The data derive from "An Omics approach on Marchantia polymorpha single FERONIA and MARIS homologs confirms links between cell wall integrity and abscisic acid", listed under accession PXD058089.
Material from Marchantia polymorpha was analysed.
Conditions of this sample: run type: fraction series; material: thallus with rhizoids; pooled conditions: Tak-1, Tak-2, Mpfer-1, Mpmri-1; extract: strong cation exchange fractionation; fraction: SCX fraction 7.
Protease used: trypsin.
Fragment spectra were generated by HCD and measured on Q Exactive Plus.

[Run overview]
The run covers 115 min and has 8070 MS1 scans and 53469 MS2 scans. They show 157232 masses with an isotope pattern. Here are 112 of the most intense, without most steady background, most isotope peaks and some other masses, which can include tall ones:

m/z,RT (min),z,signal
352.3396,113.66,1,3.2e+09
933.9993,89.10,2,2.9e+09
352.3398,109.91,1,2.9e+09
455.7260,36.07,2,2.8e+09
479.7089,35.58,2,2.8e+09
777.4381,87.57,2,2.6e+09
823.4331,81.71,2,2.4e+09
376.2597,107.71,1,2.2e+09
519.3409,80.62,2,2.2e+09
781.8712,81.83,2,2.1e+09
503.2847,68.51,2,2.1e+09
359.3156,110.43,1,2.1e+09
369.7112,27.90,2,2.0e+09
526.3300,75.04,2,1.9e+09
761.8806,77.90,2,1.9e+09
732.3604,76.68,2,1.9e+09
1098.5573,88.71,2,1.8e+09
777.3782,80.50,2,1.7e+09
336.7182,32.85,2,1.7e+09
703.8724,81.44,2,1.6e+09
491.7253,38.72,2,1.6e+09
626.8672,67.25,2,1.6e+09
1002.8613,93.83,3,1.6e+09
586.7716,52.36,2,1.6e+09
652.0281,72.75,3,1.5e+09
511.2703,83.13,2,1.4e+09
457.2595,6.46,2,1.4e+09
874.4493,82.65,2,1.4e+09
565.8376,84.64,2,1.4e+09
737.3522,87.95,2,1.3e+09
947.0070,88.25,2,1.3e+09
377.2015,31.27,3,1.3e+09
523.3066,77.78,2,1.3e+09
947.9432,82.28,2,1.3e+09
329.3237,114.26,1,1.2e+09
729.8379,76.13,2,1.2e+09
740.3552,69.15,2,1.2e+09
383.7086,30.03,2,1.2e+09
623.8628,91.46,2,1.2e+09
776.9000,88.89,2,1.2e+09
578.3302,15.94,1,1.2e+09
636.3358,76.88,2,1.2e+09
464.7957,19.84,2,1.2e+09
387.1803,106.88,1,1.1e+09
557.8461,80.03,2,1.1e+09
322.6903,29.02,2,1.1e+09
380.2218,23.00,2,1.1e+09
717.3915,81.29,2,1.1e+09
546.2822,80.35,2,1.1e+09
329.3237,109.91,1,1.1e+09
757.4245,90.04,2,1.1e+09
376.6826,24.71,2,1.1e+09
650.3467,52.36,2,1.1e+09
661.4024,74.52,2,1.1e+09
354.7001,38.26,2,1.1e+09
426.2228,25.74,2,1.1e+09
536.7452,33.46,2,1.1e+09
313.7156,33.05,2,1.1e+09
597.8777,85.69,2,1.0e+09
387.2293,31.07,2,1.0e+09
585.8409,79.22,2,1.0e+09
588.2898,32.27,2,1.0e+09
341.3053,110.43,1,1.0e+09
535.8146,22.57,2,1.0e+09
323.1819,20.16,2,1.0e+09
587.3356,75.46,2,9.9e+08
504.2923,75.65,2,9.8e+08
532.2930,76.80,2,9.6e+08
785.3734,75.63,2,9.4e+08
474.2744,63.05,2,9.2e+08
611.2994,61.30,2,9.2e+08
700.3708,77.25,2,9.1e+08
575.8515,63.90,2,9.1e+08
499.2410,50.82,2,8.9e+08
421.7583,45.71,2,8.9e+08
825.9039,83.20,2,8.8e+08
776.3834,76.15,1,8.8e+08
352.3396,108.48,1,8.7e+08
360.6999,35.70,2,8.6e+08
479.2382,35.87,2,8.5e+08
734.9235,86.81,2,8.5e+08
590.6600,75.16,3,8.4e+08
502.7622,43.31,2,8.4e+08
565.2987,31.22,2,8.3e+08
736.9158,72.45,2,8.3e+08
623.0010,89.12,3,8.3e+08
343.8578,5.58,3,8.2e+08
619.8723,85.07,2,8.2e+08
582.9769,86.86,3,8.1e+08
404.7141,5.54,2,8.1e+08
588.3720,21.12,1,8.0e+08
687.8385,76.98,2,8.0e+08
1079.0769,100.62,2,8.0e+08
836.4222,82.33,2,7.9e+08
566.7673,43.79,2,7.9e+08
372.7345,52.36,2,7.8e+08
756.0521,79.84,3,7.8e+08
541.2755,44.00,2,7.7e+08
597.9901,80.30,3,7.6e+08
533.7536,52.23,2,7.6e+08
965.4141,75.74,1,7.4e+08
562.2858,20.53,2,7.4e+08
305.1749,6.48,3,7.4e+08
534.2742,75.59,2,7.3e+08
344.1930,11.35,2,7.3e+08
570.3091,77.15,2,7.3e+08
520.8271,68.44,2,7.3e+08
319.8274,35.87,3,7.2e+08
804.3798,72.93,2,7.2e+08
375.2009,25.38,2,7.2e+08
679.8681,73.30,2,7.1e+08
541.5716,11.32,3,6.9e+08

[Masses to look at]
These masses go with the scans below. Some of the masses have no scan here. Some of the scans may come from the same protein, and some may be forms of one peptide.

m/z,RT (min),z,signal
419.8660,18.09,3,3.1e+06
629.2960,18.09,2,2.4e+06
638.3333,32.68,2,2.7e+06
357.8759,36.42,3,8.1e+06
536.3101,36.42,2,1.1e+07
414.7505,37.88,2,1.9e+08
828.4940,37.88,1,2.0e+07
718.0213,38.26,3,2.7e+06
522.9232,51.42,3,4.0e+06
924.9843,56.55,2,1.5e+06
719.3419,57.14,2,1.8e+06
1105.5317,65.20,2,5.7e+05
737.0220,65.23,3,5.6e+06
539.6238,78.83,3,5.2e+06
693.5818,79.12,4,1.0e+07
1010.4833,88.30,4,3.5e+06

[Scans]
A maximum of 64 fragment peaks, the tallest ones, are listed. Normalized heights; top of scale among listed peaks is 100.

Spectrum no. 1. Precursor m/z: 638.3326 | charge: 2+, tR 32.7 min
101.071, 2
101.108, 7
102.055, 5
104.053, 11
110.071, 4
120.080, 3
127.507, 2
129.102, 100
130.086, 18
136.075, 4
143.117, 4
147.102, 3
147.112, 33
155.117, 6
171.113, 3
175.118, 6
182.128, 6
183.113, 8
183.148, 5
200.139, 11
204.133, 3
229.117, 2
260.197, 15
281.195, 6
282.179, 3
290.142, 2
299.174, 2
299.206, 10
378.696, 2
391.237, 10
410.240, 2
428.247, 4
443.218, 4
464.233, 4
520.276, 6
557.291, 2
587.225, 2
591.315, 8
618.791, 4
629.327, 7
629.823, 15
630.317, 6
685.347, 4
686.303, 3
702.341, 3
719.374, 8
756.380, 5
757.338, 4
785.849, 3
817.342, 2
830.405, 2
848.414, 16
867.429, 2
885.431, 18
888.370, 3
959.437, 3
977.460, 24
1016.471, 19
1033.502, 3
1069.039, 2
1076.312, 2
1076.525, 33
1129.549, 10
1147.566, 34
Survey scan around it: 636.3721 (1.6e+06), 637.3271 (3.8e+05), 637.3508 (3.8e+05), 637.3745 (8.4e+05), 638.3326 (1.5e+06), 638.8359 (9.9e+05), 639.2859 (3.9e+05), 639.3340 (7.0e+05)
ID: KAVEEQAEMLK
Confidence: 99%
Competing matches: n/a
Source protein: DnaJ homolog subfamily C member 2 (AXG93_641s1050, A0A176W0R4)
Peaks accounted for: y1 (147.11), y2 (260.20), y3 (391.24), y4 (520.28), y5 (591.32), y6 (719.37), y7 (848.41), y8 (977.46), y9 (1076.53), y10 (1147.57), b2 (200.14), b3 (299.21), b4 (428.25), b5 (557.29), b6 (685.35), b7 (756.38), b7^2 (378.70), b8 (885.43), b8^2 (443.22), b9 (1016.47), b10 (1129.55), y1-18 (129.10), y1-17 (130.09), y6-17 (702.34), y7-18 (830.41), y8-18 (959.44), b2-18 (182.13), b2-17 (183.11), b3-18 (281.20), b3-17 (282.18), b4-18 (410.24), b8-18 (867.43), a1 (101.11), prec-18^2 (629.33), prec-17^2 (629.82), internal-AV-28 (143.12), internal-AV (171.11), internal-VE (229.12), Imm-Q (101.07), Imm-E (102.06), Imm-M (104.05)

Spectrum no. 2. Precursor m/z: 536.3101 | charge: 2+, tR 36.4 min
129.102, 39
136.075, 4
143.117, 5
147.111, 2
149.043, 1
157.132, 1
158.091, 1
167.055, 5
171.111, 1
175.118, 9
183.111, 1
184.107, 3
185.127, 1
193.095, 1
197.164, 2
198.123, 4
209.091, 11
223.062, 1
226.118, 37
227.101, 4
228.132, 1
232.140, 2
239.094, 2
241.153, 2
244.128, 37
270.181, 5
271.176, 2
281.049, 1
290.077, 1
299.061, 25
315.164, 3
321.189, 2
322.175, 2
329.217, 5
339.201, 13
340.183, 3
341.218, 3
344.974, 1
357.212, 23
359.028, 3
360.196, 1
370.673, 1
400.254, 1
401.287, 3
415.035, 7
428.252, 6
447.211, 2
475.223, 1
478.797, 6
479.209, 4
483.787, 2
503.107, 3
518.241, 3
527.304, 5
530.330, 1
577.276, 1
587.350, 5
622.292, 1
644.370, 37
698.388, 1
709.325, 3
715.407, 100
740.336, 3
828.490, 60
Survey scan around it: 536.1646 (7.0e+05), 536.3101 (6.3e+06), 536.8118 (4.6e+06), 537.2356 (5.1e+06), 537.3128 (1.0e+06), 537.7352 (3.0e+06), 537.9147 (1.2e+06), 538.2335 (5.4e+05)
ID: DKIAGGEIIR
Confidence: 99%
Competing matches: n/a
Source protein: Geranylgeranyl diphosphate reductase, chloroplastic (Mp_4g20130, A0AAF6BBV5)
Peaks accounted for: y1 (175.12), y3 (401.29), y4 (530.33), y5 (587.35), y6 (644.37), y7 (715.41), y8 (828.49), y9^2 (478.80), b2 (244.13), b3 (357.21), b4 (428.25), y1-17 (158.09), y2-17 (271.18), b2-18 (226.12), b2-17 (227.10), b3-18 (339.20), b3-17 (340.18), a3 (329.22), a4 (400.25), prec-18^2 (527.30), internal-IA-28 (157.13), internal-IA (185.13)

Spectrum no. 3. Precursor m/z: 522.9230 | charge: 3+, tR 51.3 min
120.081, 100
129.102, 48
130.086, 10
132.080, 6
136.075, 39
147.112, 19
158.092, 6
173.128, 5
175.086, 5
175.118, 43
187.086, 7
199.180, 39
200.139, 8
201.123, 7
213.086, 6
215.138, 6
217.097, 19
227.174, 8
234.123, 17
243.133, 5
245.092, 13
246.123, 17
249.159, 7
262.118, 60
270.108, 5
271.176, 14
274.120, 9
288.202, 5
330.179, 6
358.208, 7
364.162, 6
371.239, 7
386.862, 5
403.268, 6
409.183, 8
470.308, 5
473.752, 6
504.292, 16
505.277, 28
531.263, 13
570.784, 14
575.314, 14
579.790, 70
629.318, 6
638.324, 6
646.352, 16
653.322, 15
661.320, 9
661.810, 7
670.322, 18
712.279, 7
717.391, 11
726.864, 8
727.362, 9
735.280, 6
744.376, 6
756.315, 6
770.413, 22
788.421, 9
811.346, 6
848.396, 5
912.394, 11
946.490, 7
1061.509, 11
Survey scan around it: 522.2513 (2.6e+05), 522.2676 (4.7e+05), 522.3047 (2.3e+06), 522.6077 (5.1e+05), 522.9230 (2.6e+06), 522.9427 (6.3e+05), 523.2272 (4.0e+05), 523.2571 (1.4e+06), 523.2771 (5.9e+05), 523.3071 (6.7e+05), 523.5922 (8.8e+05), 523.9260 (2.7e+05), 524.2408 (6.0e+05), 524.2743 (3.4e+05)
ID: FNFPN[Deamidated]GTAAAGDQKK
Confidence: 99%
Competing matches: n/a
Source protein: Ammonium transporter (AXG93_857s1490, A0A176WD44)
Peaks accounted for: y1 (147.11), y3 (403.27), y5 (575.31), y6 (646.35), y7 (717.39), y8 (788.42), y10 (946.49), y10^2 (473.75), y11 (1061.51), y11^2 (531.26), y12^2 (579.79), y12^3 (386.86), y13^2 (653.32), b2 (262.12), b3 (409.18), y1-18 (129.10), y1-17 (130.09), y6-17 (629.32), y8-18 (770.41), y12-18^2 (570.78), b2-17 (245.09), a2 (234.12), internal-PN[Deamidated] (213.09), internal-PN[Deamidated]G (270.11), Imm-F (120.08)

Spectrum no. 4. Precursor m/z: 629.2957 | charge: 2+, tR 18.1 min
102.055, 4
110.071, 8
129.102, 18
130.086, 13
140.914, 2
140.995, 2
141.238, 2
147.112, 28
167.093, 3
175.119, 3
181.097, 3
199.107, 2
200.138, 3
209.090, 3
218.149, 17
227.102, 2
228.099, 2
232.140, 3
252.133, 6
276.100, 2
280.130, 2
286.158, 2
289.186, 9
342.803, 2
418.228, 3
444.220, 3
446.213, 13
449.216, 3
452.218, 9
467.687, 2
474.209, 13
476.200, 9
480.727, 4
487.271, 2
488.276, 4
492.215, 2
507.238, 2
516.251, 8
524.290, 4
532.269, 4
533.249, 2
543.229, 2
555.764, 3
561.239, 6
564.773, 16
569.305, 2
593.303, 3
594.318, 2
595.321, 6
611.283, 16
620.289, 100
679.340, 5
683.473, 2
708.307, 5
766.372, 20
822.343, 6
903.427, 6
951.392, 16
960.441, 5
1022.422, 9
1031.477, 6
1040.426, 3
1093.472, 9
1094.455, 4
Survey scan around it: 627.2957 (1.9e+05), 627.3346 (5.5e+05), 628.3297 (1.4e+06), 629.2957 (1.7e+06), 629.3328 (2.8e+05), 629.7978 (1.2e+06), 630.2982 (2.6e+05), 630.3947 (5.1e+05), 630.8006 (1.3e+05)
ID: EPAGHSFNEAAK
Confidence: 99%
Competing matches: n/a
Source protein: DnaJ homolog subfamily C member 2 (AXG93_641s1050, A0A176W0R4)
Peaks accounted for: y1 (147.11), y2 (218.15), y3 (289.19), y4 (418.23), y5 (532.27), y6 (679.34), y7 (766.37), y8 (903.43), y8^2 (452.22), y9 (960.44), y9^2 (480.73), y10 (1031.48), y10^2 (516.25), y11^2 (564.77), b2 (227.10), b5 (492.22), b10 (1040.43), y1-18 (129.10), y1-17 (130.09), y2-18 (200.14), y10-18^2 (507.24), y11-18^2 (555.76), b2-18 (209.09), b3-18 (280.13), b5-18 (474.21), b6-18 (561.24), b7-18 (708.31), b8-18 (822.34), b9-18 (951.39), b9-18^2 (476.20), b10-18 (1022.42), b11-18 (1093.47), b11-17 (1094.46), a1 (102.06), a2 (199.11), prec-18^2 (620.29), Imm-H (110.07)

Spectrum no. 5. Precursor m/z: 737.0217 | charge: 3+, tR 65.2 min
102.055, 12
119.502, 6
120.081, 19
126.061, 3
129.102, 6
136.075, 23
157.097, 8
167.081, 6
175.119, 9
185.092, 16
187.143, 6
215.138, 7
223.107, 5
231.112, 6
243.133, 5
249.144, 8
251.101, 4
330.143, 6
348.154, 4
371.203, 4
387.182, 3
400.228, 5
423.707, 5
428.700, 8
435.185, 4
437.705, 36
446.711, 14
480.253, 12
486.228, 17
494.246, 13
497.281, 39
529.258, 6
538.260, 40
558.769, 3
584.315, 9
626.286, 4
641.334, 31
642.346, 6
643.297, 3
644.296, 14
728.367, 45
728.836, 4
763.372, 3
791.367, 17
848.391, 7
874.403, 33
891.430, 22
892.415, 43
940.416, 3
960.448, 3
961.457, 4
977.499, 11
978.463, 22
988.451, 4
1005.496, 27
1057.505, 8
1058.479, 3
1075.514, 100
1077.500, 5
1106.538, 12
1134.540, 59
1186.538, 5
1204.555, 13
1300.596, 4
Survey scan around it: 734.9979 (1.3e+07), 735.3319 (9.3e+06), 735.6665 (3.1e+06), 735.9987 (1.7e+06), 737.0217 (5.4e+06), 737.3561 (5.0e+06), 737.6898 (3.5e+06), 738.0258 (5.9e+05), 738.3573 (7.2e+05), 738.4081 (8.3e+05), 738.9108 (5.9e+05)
ID: RVDDGTFTIEPSYSGSPPQR
Confidence: 99%
Competing matches: n/a
Source protein: DnaJ homolog subfamily C member 2 (AXG93_641s1050, A0A176W0R4)
Peaks accounted for: y1 (175.12), y3 (400.23), y4 (497.28), y4^2 (249.14), y5 (584.32), y6 (641.33), y7 (728.37), y8 (891.43), y9 (978.46), y10 (1075.51), y10^2 (538.26), y11 (1204.56), b3 (371.20), b4 (486.23), b6 (644.30), b7 (791.37), b8 (892.42), b8^2 (446.71), b9 (1005.50), b10 (1134.54), y4-17 (480.25), y9-18 (960.45), y10-18 (1057.51), y10-17 (1058.48), y10-18^2 (529.26), y11-18 (1186.54), b2-17^2 (120.08), b6-18 (626.29), b7-18^2 (387.18), b8-18 (874.40), b8-18^2 (437.71), b9-18^2 (494.25), b10-18^2 (558.77), a7 (763.37), a9 (977.50), a10 (1106.54), internal-PS-28 (157.10), internal-PS-18 (167.08), internal-PS (185.09), internal-TI-28 (187.14), internal-TI (215.14), internal-SY-28 (223.11), internal-IE (243.13), internal-SY (251.10), internal-PSY-18 (330.14), internal-PSY (348.15), internal-PSYS (435.19), Imm-E (102.06), Imm-Y (136.08)

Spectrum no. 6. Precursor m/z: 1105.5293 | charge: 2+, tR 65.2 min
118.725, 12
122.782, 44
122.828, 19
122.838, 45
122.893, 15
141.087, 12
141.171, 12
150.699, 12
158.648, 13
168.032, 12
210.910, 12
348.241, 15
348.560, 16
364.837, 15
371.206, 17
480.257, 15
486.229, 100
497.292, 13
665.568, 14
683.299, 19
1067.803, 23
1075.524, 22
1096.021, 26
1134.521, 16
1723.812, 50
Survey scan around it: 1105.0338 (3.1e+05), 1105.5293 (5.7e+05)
ID: RVDDGTFTIEPSYSGSPPQR via the M+1 peak
Confidence: 60%
Competing matches: n/a
Source protein: DnaJ homolog subfamily C member 2 (AXG93_641s1050, A0A176W0R4), if the peptide is right
Peaks accounted for: y4 (497.29), y10 (1075.52), y16 (1723.81), b3 (371.21), b4 (486.23), b10 (1134.52), y4-17 (480.26), prec-18^2 (1096.02)

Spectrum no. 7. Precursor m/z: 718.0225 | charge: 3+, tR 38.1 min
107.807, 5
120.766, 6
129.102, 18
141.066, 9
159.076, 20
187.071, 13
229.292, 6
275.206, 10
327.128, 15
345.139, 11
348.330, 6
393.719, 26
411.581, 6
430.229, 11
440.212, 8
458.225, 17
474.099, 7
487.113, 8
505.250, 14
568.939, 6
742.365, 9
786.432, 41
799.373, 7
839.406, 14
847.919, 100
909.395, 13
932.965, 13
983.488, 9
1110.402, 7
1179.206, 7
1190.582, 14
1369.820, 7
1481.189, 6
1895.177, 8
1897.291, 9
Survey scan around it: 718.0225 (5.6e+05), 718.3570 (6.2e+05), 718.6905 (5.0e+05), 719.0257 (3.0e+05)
ID: ADTGLPNGHVSSTEPGEEVKK
Confidence: 90%
Competing matches: n/a
Source protein: DnaJ homolog subfamily C member 2 (AXG93_641s1050, A0A176W0R4)
Peaks accounted for: y2 (275.21), y7 (786.43), y7^2 (393.72), y11 (1190.58), y14^2 (742.37), y16^2 (847.92), y18^2 (932.97), y19^2 (983.49), b2 (187.07), b4 (345.14), b5 (458.23), y1-18 (129.10), y16-17^2 (839.41), b4-18 (327.13), b5-18 (440.21), a2 (159.08), a5 (430.23), internal-PNGHV (505.25)

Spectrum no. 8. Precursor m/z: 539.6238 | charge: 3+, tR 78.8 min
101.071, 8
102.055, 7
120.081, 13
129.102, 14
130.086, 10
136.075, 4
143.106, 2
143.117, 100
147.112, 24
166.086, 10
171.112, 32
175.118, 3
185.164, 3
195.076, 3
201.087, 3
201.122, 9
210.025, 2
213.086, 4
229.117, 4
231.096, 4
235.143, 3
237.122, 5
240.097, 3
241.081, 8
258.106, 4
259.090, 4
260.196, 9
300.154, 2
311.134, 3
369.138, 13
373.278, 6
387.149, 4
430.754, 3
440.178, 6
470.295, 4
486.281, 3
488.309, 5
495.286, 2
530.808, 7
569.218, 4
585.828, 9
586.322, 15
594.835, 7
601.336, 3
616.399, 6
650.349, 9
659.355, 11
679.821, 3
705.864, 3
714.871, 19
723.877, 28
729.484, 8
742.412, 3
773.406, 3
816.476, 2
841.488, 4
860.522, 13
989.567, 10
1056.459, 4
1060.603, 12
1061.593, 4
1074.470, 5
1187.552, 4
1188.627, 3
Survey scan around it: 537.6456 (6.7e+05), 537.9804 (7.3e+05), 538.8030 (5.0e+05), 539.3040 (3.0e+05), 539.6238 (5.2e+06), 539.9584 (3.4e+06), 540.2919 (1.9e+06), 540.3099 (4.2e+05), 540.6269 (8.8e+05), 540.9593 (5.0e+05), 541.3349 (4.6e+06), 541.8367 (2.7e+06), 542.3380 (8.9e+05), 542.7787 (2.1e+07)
ID: AVEEQAEMLKDIIK
Confidence: 99%
Competing matches: n/a
Source protein: DnaJ homolog subfamily C member 2 (AXG93_641s1050, A0A176W0R4)
Peaks accounted for: y1 (147.11), y2 (260.20), y3 (373.28), y4 (488.31), y5 (616.40), y6 (729.48), y7 (860.52), y8 (989.57), y8^2 (495.29), y9 (1060.60), y9^2 (530.81), y10^2 (594.84), y11^2 (659.36), y12^2 (723.88), y13^2 (773.41), b2 (171.11), b3 (300.15), y1-18 (129.10), y1-17 (130.09), y4-18 (470.30), y8-18^2 (486.28), y10-18^2 (585.83), y10-17^2 (586.32), y11-18^2 (650.35), y12-18^2 (714.87), a2 (143.12), internal-AE (201.09), internal-VE-28 (201.12), internal-VE (229.12), internal-EE-28 (231.10), internal-EQ-18 (240.10), internal-EE-18 (241.08), internal-EQ (258.11), internal-EE (259.09), internal-EEQ-18 (369.14), internal-EEQ (387.15), Imm-Q (101.07), Imm-E (102.06)

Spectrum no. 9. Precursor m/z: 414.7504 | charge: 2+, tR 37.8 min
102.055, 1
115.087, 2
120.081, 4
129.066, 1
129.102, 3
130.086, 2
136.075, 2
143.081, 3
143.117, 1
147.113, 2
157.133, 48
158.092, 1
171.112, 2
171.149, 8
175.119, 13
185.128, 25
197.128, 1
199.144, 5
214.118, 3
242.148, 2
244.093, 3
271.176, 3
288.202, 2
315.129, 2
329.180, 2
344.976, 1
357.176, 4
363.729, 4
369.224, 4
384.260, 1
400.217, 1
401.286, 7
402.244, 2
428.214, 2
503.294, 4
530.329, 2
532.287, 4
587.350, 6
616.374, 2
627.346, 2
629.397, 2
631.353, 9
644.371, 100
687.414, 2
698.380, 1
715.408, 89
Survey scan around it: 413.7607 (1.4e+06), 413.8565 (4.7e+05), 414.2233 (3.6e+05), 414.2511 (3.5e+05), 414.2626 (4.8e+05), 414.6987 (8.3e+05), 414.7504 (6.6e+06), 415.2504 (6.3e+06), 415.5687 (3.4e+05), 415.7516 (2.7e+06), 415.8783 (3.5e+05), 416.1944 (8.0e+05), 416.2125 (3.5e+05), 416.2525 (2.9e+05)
Relative to scan 2, the neutral mass is about 243.12 Da lighter. Shared peaks include that scan's y1, y3, y4, y5, y6 and y7. Moved by the same mass: scan 2's b4 to 185.13 (b2 here).
ID: IAGGEIIR
Confidence: 99%
Competing matches: n/a
Source protein: Geranylgeranyl diphosphate reductase, chloroplastic (Mp_4g20130, A0AAF6BBV5)
Peaks accounted for: y1 (175.12), y2 (288.20), y3 (401.29), y4 (530.33), y5 (587.35), y6 (644.37), y7 (715.41), b2 (185.13), b3 (242.15), b5 (428.21), y1-17 (158.09), y2-17 (271.18), y3-17 (384.26), y6-17 (627.35), y7-17 (698.38), a2 (157.13), a5 (400.22), internal-AG (129.07), internal-GGE (244.09), internal-AGGE (315.13), internal-GGEI (357.18), Imm-E (102.06)

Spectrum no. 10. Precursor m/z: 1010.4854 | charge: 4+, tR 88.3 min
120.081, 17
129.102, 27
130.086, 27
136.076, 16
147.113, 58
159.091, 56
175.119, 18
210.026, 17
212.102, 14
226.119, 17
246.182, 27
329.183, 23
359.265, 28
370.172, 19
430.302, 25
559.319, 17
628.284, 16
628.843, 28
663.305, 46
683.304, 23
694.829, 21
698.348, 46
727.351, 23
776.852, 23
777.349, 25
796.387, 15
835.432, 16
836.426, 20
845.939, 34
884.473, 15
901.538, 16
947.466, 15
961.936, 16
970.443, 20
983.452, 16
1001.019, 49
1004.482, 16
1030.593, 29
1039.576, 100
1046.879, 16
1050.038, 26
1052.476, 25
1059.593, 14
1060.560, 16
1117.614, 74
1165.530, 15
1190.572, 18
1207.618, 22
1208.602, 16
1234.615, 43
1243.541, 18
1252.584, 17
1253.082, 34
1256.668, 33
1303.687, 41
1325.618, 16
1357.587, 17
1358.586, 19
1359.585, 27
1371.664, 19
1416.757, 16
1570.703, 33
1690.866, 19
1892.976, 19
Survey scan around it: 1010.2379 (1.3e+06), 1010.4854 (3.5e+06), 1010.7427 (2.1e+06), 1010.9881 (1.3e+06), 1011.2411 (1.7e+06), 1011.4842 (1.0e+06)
ID: KGPADTQPSSNGNASSAPNGTPGAAEQELWSETQELALVK via the M+1 peak
Confidence: 45%
Competing matches: KGPADTQPSSNGNASSAPN[Deamidated]GTPGAAEQELWSETQELALVK - 35%
Deamidation and a 13C precursor both add about 1 Da.
Source protein: DnaJ homolog subfamily C member 2 (AXG93_641s1050, A0A176W0R4)
Peaks accounted for, assuming the first: y1 (147.11), y2 (246.18), y3 (359.27), y4 (430.30), y8 (901.54), y9 (1030.59), y10 (1117.61), y11 (1303.69), y12 (1416.76), y19^2 (1050.04), y23^2 (1234.62), b7 (698.35), b14 (1325.62), b14^2 (663.31), b17 (1570.70), b21^2 (970.44), y1-18 (129.10), y1-17 (130.09), b5-18^2 (226.12), b17-18^2 (776.85), b17-17^2 (777.35), b21-17^2 (961.94), internal-PN (212.10), internal-SAPN (370.17), Imm-W (159.09)

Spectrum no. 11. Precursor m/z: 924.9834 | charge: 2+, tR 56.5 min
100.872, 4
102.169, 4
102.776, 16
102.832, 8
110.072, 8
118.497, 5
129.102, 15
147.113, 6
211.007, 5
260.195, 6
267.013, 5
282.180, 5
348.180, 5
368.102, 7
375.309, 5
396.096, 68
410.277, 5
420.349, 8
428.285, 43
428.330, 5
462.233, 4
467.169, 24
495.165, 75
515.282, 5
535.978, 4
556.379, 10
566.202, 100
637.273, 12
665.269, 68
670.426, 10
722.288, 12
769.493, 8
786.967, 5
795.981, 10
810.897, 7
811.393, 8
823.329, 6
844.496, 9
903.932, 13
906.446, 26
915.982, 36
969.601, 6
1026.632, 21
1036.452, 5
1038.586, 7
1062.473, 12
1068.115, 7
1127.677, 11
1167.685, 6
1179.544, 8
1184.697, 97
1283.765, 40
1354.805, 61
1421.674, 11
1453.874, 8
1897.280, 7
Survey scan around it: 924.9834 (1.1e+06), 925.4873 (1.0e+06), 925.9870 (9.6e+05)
ID: C[Pyro-carbamidomethyl]DHVAVGTGTVVNKPAIK
Confidence: 70%
Competing matches: n/a
Source protein: Geranylgeranyl diphosphate reductase, chloroplastic (Mp_4g20130, A0AAF6BBV5), if the peptide is right
Peaks accounted for: y1 (147.11), y2 (260.20), y4 (428.29), y5 (556.38), y6 (670.43), y7 (769.49), y9 (969.60), y10 (1026.63), y11 (1127.68), y12 (1184.70), y13 (1283.77), y14 (1354.81), y15 (1453.87), b3 (396.10), b4 (495.17), b5 (566.20), b6 (665.27), b7 (722.29), b8 (823.33), b12 (1179.54), b14 (1421.67), y1-18 (129.10), y4-18 (410.28), y12-17 (1167.69), y16-18^2 (786.97), b11-18 (1062.47), a3 (368.10), a4 (467.17), a6 (637.27), prec-18^2 (915.98), internal-PAI (282.18), Imm-H (110.07)

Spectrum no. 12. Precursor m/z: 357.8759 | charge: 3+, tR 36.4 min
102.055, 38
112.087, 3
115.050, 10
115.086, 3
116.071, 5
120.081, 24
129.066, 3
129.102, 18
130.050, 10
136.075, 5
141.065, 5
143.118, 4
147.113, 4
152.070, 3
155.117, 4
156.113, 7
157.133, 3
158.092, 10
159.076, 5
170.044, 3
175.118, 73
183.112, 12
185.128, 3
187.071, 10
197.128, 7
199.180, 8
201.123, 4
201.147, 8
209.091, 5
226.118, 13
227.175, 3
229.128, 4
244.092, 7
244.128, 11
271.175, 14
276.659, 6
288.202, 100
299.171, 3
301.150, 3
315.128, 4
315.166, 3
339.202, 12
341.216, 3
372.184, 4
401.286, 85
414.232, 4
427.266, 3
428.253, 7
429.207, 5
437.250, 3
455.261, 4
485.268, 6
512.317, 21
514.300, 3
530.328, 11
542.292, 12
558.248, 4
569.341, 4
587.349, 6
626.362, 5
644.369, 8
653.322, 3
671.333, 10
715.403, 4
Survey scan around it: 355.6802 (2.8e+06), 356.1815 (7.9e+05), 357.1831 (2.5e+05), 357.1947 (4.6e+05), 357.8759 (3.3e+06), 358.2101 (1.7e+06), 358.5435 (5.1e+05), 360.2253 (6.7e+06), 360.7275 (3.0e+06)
The same neutral mass as scan 2, in a different charge state and at about the same time. Recurring here: scan 2's b2, b4, y1, y3, y4, y5, y6 and y7.
ID: DKIAGGEIIR
Confidence: 99%
Competing matches: n/a
Source protein: Geranylgeranyl diphosphate reductase, chloroplastic (Mp_4g20130, A0AAF6BBV5)
Peaks accounted for: y1 (175.12), y2 (288.20), y3 (401.29), y3^2 (201.15), y4 (530.33), y5 (587.35), y6 (644.37), y7 (715.40), b2 (244.13), b4 (428.25), b5 (485.27), b6 (542.29), b7 (671.33), y1-17 (158.09), y2-17 (271.18), y4-18 (512.32), y5-18 (569.34), y6-18 (626.36), b2-18 (226.12), b3-18 (339.20), b7-18 (653.32), a6 (514.30), internal-GG (115.05), internal-AG (129.07), internal-IA-28 (157.13), internal-GE-28 (159.08), internal-IA (185.13), internal-GE (187.07), internal-II-28 (199.18), internal-II (227.18), internal-GGE (244.09), internal-IAGG (299.17), internal-AGGE (315.13), Imm-E (102.06), Imm-R-17 (112.09)

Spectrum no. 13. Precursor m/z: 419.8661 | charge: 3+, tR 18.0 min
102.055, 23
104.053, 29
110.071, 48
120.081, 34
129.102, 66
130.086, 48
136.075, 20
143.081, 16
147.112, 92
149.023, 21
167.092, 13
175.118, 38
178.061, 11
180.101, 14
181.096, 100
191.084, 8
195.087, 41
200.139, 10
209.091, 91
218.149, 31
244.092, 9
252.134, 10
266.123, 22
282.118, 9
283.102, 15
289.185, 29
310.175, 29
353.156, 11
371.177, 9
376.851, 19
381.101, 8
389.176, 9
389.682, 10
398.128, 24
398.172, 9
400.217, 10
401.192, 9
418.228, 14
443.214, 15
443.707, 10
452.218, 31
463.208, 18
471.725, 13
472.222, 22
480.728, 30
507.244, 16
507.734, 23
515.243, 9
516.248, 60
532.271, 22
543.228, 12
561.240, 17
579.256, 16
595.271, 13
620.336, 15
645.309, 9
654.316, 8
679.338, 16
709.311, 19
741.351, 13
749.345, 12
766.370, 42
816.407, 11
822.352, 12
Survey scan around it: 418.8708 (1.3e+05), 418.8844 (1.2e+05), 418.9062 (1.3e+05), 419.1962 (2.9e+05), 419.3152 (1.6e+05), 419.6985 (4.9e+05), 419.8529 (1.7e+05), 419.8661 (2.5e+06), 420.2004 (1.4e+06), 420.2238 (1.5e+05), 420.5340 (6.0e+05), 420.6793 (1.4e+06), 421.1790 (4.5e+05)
The same neutral mass as scan 4, in a different charge state and at about the same time. Recurring here: scan 4's y3, y4, y5, y6, y7, y8^2, y9^2 and y10^2.
ID: EPAGHSFNEAAK
Confidence: 99%
Competing matches: n/a
Source protein: DnaJ homolog subfamily C member 2 (AXG93_641s1050, A0A176W0R4)
Peaks accounted for: y1 (147.11), y2 (218.15), y3 (289.19), y4 (418.23), y5 (532.27), y6 (679.34), y7 (766.37), y8^2 (452.22), y9^2 (480.73), y10^2 (516.25), y11^3 (376.85), b6 (579.26), y1-18 (129.10), y1-17 (130.09), y2-18 (200.14), y4-18 (400.22), y5-17 (515.24), y7-17 (749.35), y8-18^2 (443.21), y8-17^2 (443.71), y9-18^2 (471.73), y10-18^2 (507.24), y10-17^2 (507.73), b2-18 (209.09), b6-18 (561.24), b8-18 (822.35), a1 (102.06), internal-AA (143.08), internal-GH-28 (167.09), internal-GH (195.09), internal-NE (244.09), internal-AGH (266.12), internal-GHS (282.12), internal-AGHS (353.16), Imm-H (110.07), Imm-F (120.08)

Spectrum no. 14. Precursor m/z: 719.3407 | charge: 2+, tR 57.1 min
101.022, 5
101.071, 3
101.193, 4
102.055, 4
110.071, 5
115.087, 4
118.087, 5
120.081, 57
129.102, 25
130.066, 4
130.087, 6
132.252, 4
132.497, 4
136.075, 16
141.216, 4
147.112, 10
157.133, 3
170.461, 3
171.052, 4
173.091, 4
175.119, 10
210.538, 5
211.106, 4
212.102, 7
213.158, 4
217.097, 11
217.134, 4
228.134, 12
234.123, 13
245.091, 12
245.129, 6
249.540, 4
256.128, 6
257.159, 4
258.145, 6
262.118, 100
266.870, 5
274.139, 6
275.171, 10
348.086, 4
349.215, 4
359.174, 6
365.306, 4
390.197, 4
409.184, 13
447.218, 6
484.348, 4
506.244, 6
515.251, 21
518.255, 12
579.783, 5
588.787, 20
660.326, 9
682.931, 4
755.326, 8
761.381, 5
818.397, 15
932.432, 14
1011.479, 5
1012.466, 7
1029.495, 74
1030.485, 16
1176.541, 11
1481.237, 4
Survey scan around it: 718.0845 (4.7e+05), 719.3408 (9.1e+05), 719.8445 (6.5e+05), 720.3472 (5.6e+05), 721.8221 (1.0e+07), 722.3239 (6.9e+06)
Against scan 3, this peptide measures about 129.08 Da lighter. The peaks in common include scan 3's b2, b3 and y1. Shifted by that mass, divided by the ion's charge: that scan's y11 to 932.43 (y10 here), y12^2 to 515.25 (y11^2 here), y13^2 to 588.79 (y12^2 here).
ID: FNFPNGTAAAGDQK
Confidence: 99%
Competing matches: n/a
Source protein: Ammonium transporter (AXG93_857s1490, A0A176WD44)
Peaks accounted for: y1 (147.11), y2 (275.17), y3 (390.20), y4 (447.22), y5 (518.26), y7 (660.33), y8 (761.38), y9 (818.40), y10 (932.43), y11 (1029.50), y11^2 (515.25), y12^2 (588.79), b2 (262.12), b3 (409.18), b4 (506.24), y1-18 (129.10), y1-17 (130.09), y2-18 (257.16), y2-17 (258.15), y11-18 (1011.48), y11-17 (1012.47), y12-18^2 (579.78), b2-17 (245.09), b11-18 (1030.49), a2 (234.12), internal-TA (173.09), internal-PN (212.10), internal-FP-28 (217.13), internal-FP (245.13), Imm-Q (101.07), Imm-F (120.08)

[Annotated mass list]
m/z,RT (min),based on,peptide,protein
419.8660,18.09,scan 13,EPAGHSFNEAAK,DnaJ homolog subfamily C member 2 (A0A176W0R4)
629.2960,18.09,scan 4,EPAGHSFNEAAK,DnaJ homolog subfamily C member 2 (A0A176W0R4)
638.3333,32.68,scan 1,KAVEEQAEMLK,DnaJ homolog subfamily C member 2 (A0A176W0R4)
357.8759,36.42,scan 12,DKIAGGEIIR,"Geranylgeranyl diphosphate reductase, chloroplastic (A0AAF6BBV5)"
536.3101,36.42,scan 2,DKIAGGEIIR,"Geranylgeranyl diphosphate reductase, chloroplastic (A0AAF6BBV5)"
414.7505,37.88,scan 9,IAGGEIIR,"Geranylgeranyl diphosphate reductase, chloroplastic (A0AAF6BBV5)"
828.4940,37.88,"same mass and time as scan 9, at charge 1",IAGGEIIR,"Geranylgeranyl diphosphate reductase, chloroplastic (A0AAF6BBV5)"
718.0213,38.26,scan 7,ADTGLPNGHVSSTEPGEEVKK,DnaJ homolog subfamily C member 2 (A0A176W0R4)
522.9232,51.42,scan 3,FNFPN[Deamidated]GTAAAGDQKK,Ammonium transporter (A0A176WD44)
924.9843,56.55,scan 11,C[Pyro-carbamidomethyl]DHVAVGTGTVVNKPAIK (uncertain),"Geranylgeranyl diphosphate reductase, chloroplastic (A0AAF6BBV5), if the peptide is right"
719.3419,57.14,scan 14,FNFPNGTAAAGDQK,Ammonium transporter (A0A176WD44)
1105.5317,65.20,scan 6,RVDDGTFTIEPSYSGSPPQR via the M+1 peak (uncertain),"DnaJ homolog subfamily C member 2 (A0A176W0R4), if the peptide is right"
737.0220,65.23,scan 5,RVDDGTFTIEPSYSGSPPQR,DnaJ homolog subfamily C member 2 (A0A176W0R4)
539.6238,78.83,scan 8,AVEEQAEMLKDIIK,DnaJ homolog subfamily C member 2 (A0A176W0R4)
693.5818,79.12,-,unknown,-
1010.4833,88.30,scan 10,KGPADTQPSSNGNASSAPNGTPGAAEQELWSETQELALVK via the M+1 peak (uncertain),DnaJ homolog subfamily C member 2 (A0A176W0R4)

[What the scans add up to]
- Scans 1, 4, 5, 7, 8, 10 and 13: 6 peptides of DnaJ homolog subfamily C member 2 (AXG93_641s1050, A0A176W0R4). These scans cover residues 99-110, 471-505, 532-552 and 690-729 of its 775 residues. Scan 6 may belong here too.
- Scans 2, 9 and 12: 2 peptides of Geranylgeranyl diphosphate reductase, chloroplastic (Mp_4g20130, A0AAF6BBV5). These scans cover residues 360-369 of its 527 residues. Scan 11 may belong here too.
- Scans 3 and 14: 2 peptides of Ammonium transporter (AXG93_857s1490, A0A176WD44). These scans cover residues 512-526 of its 536 residues.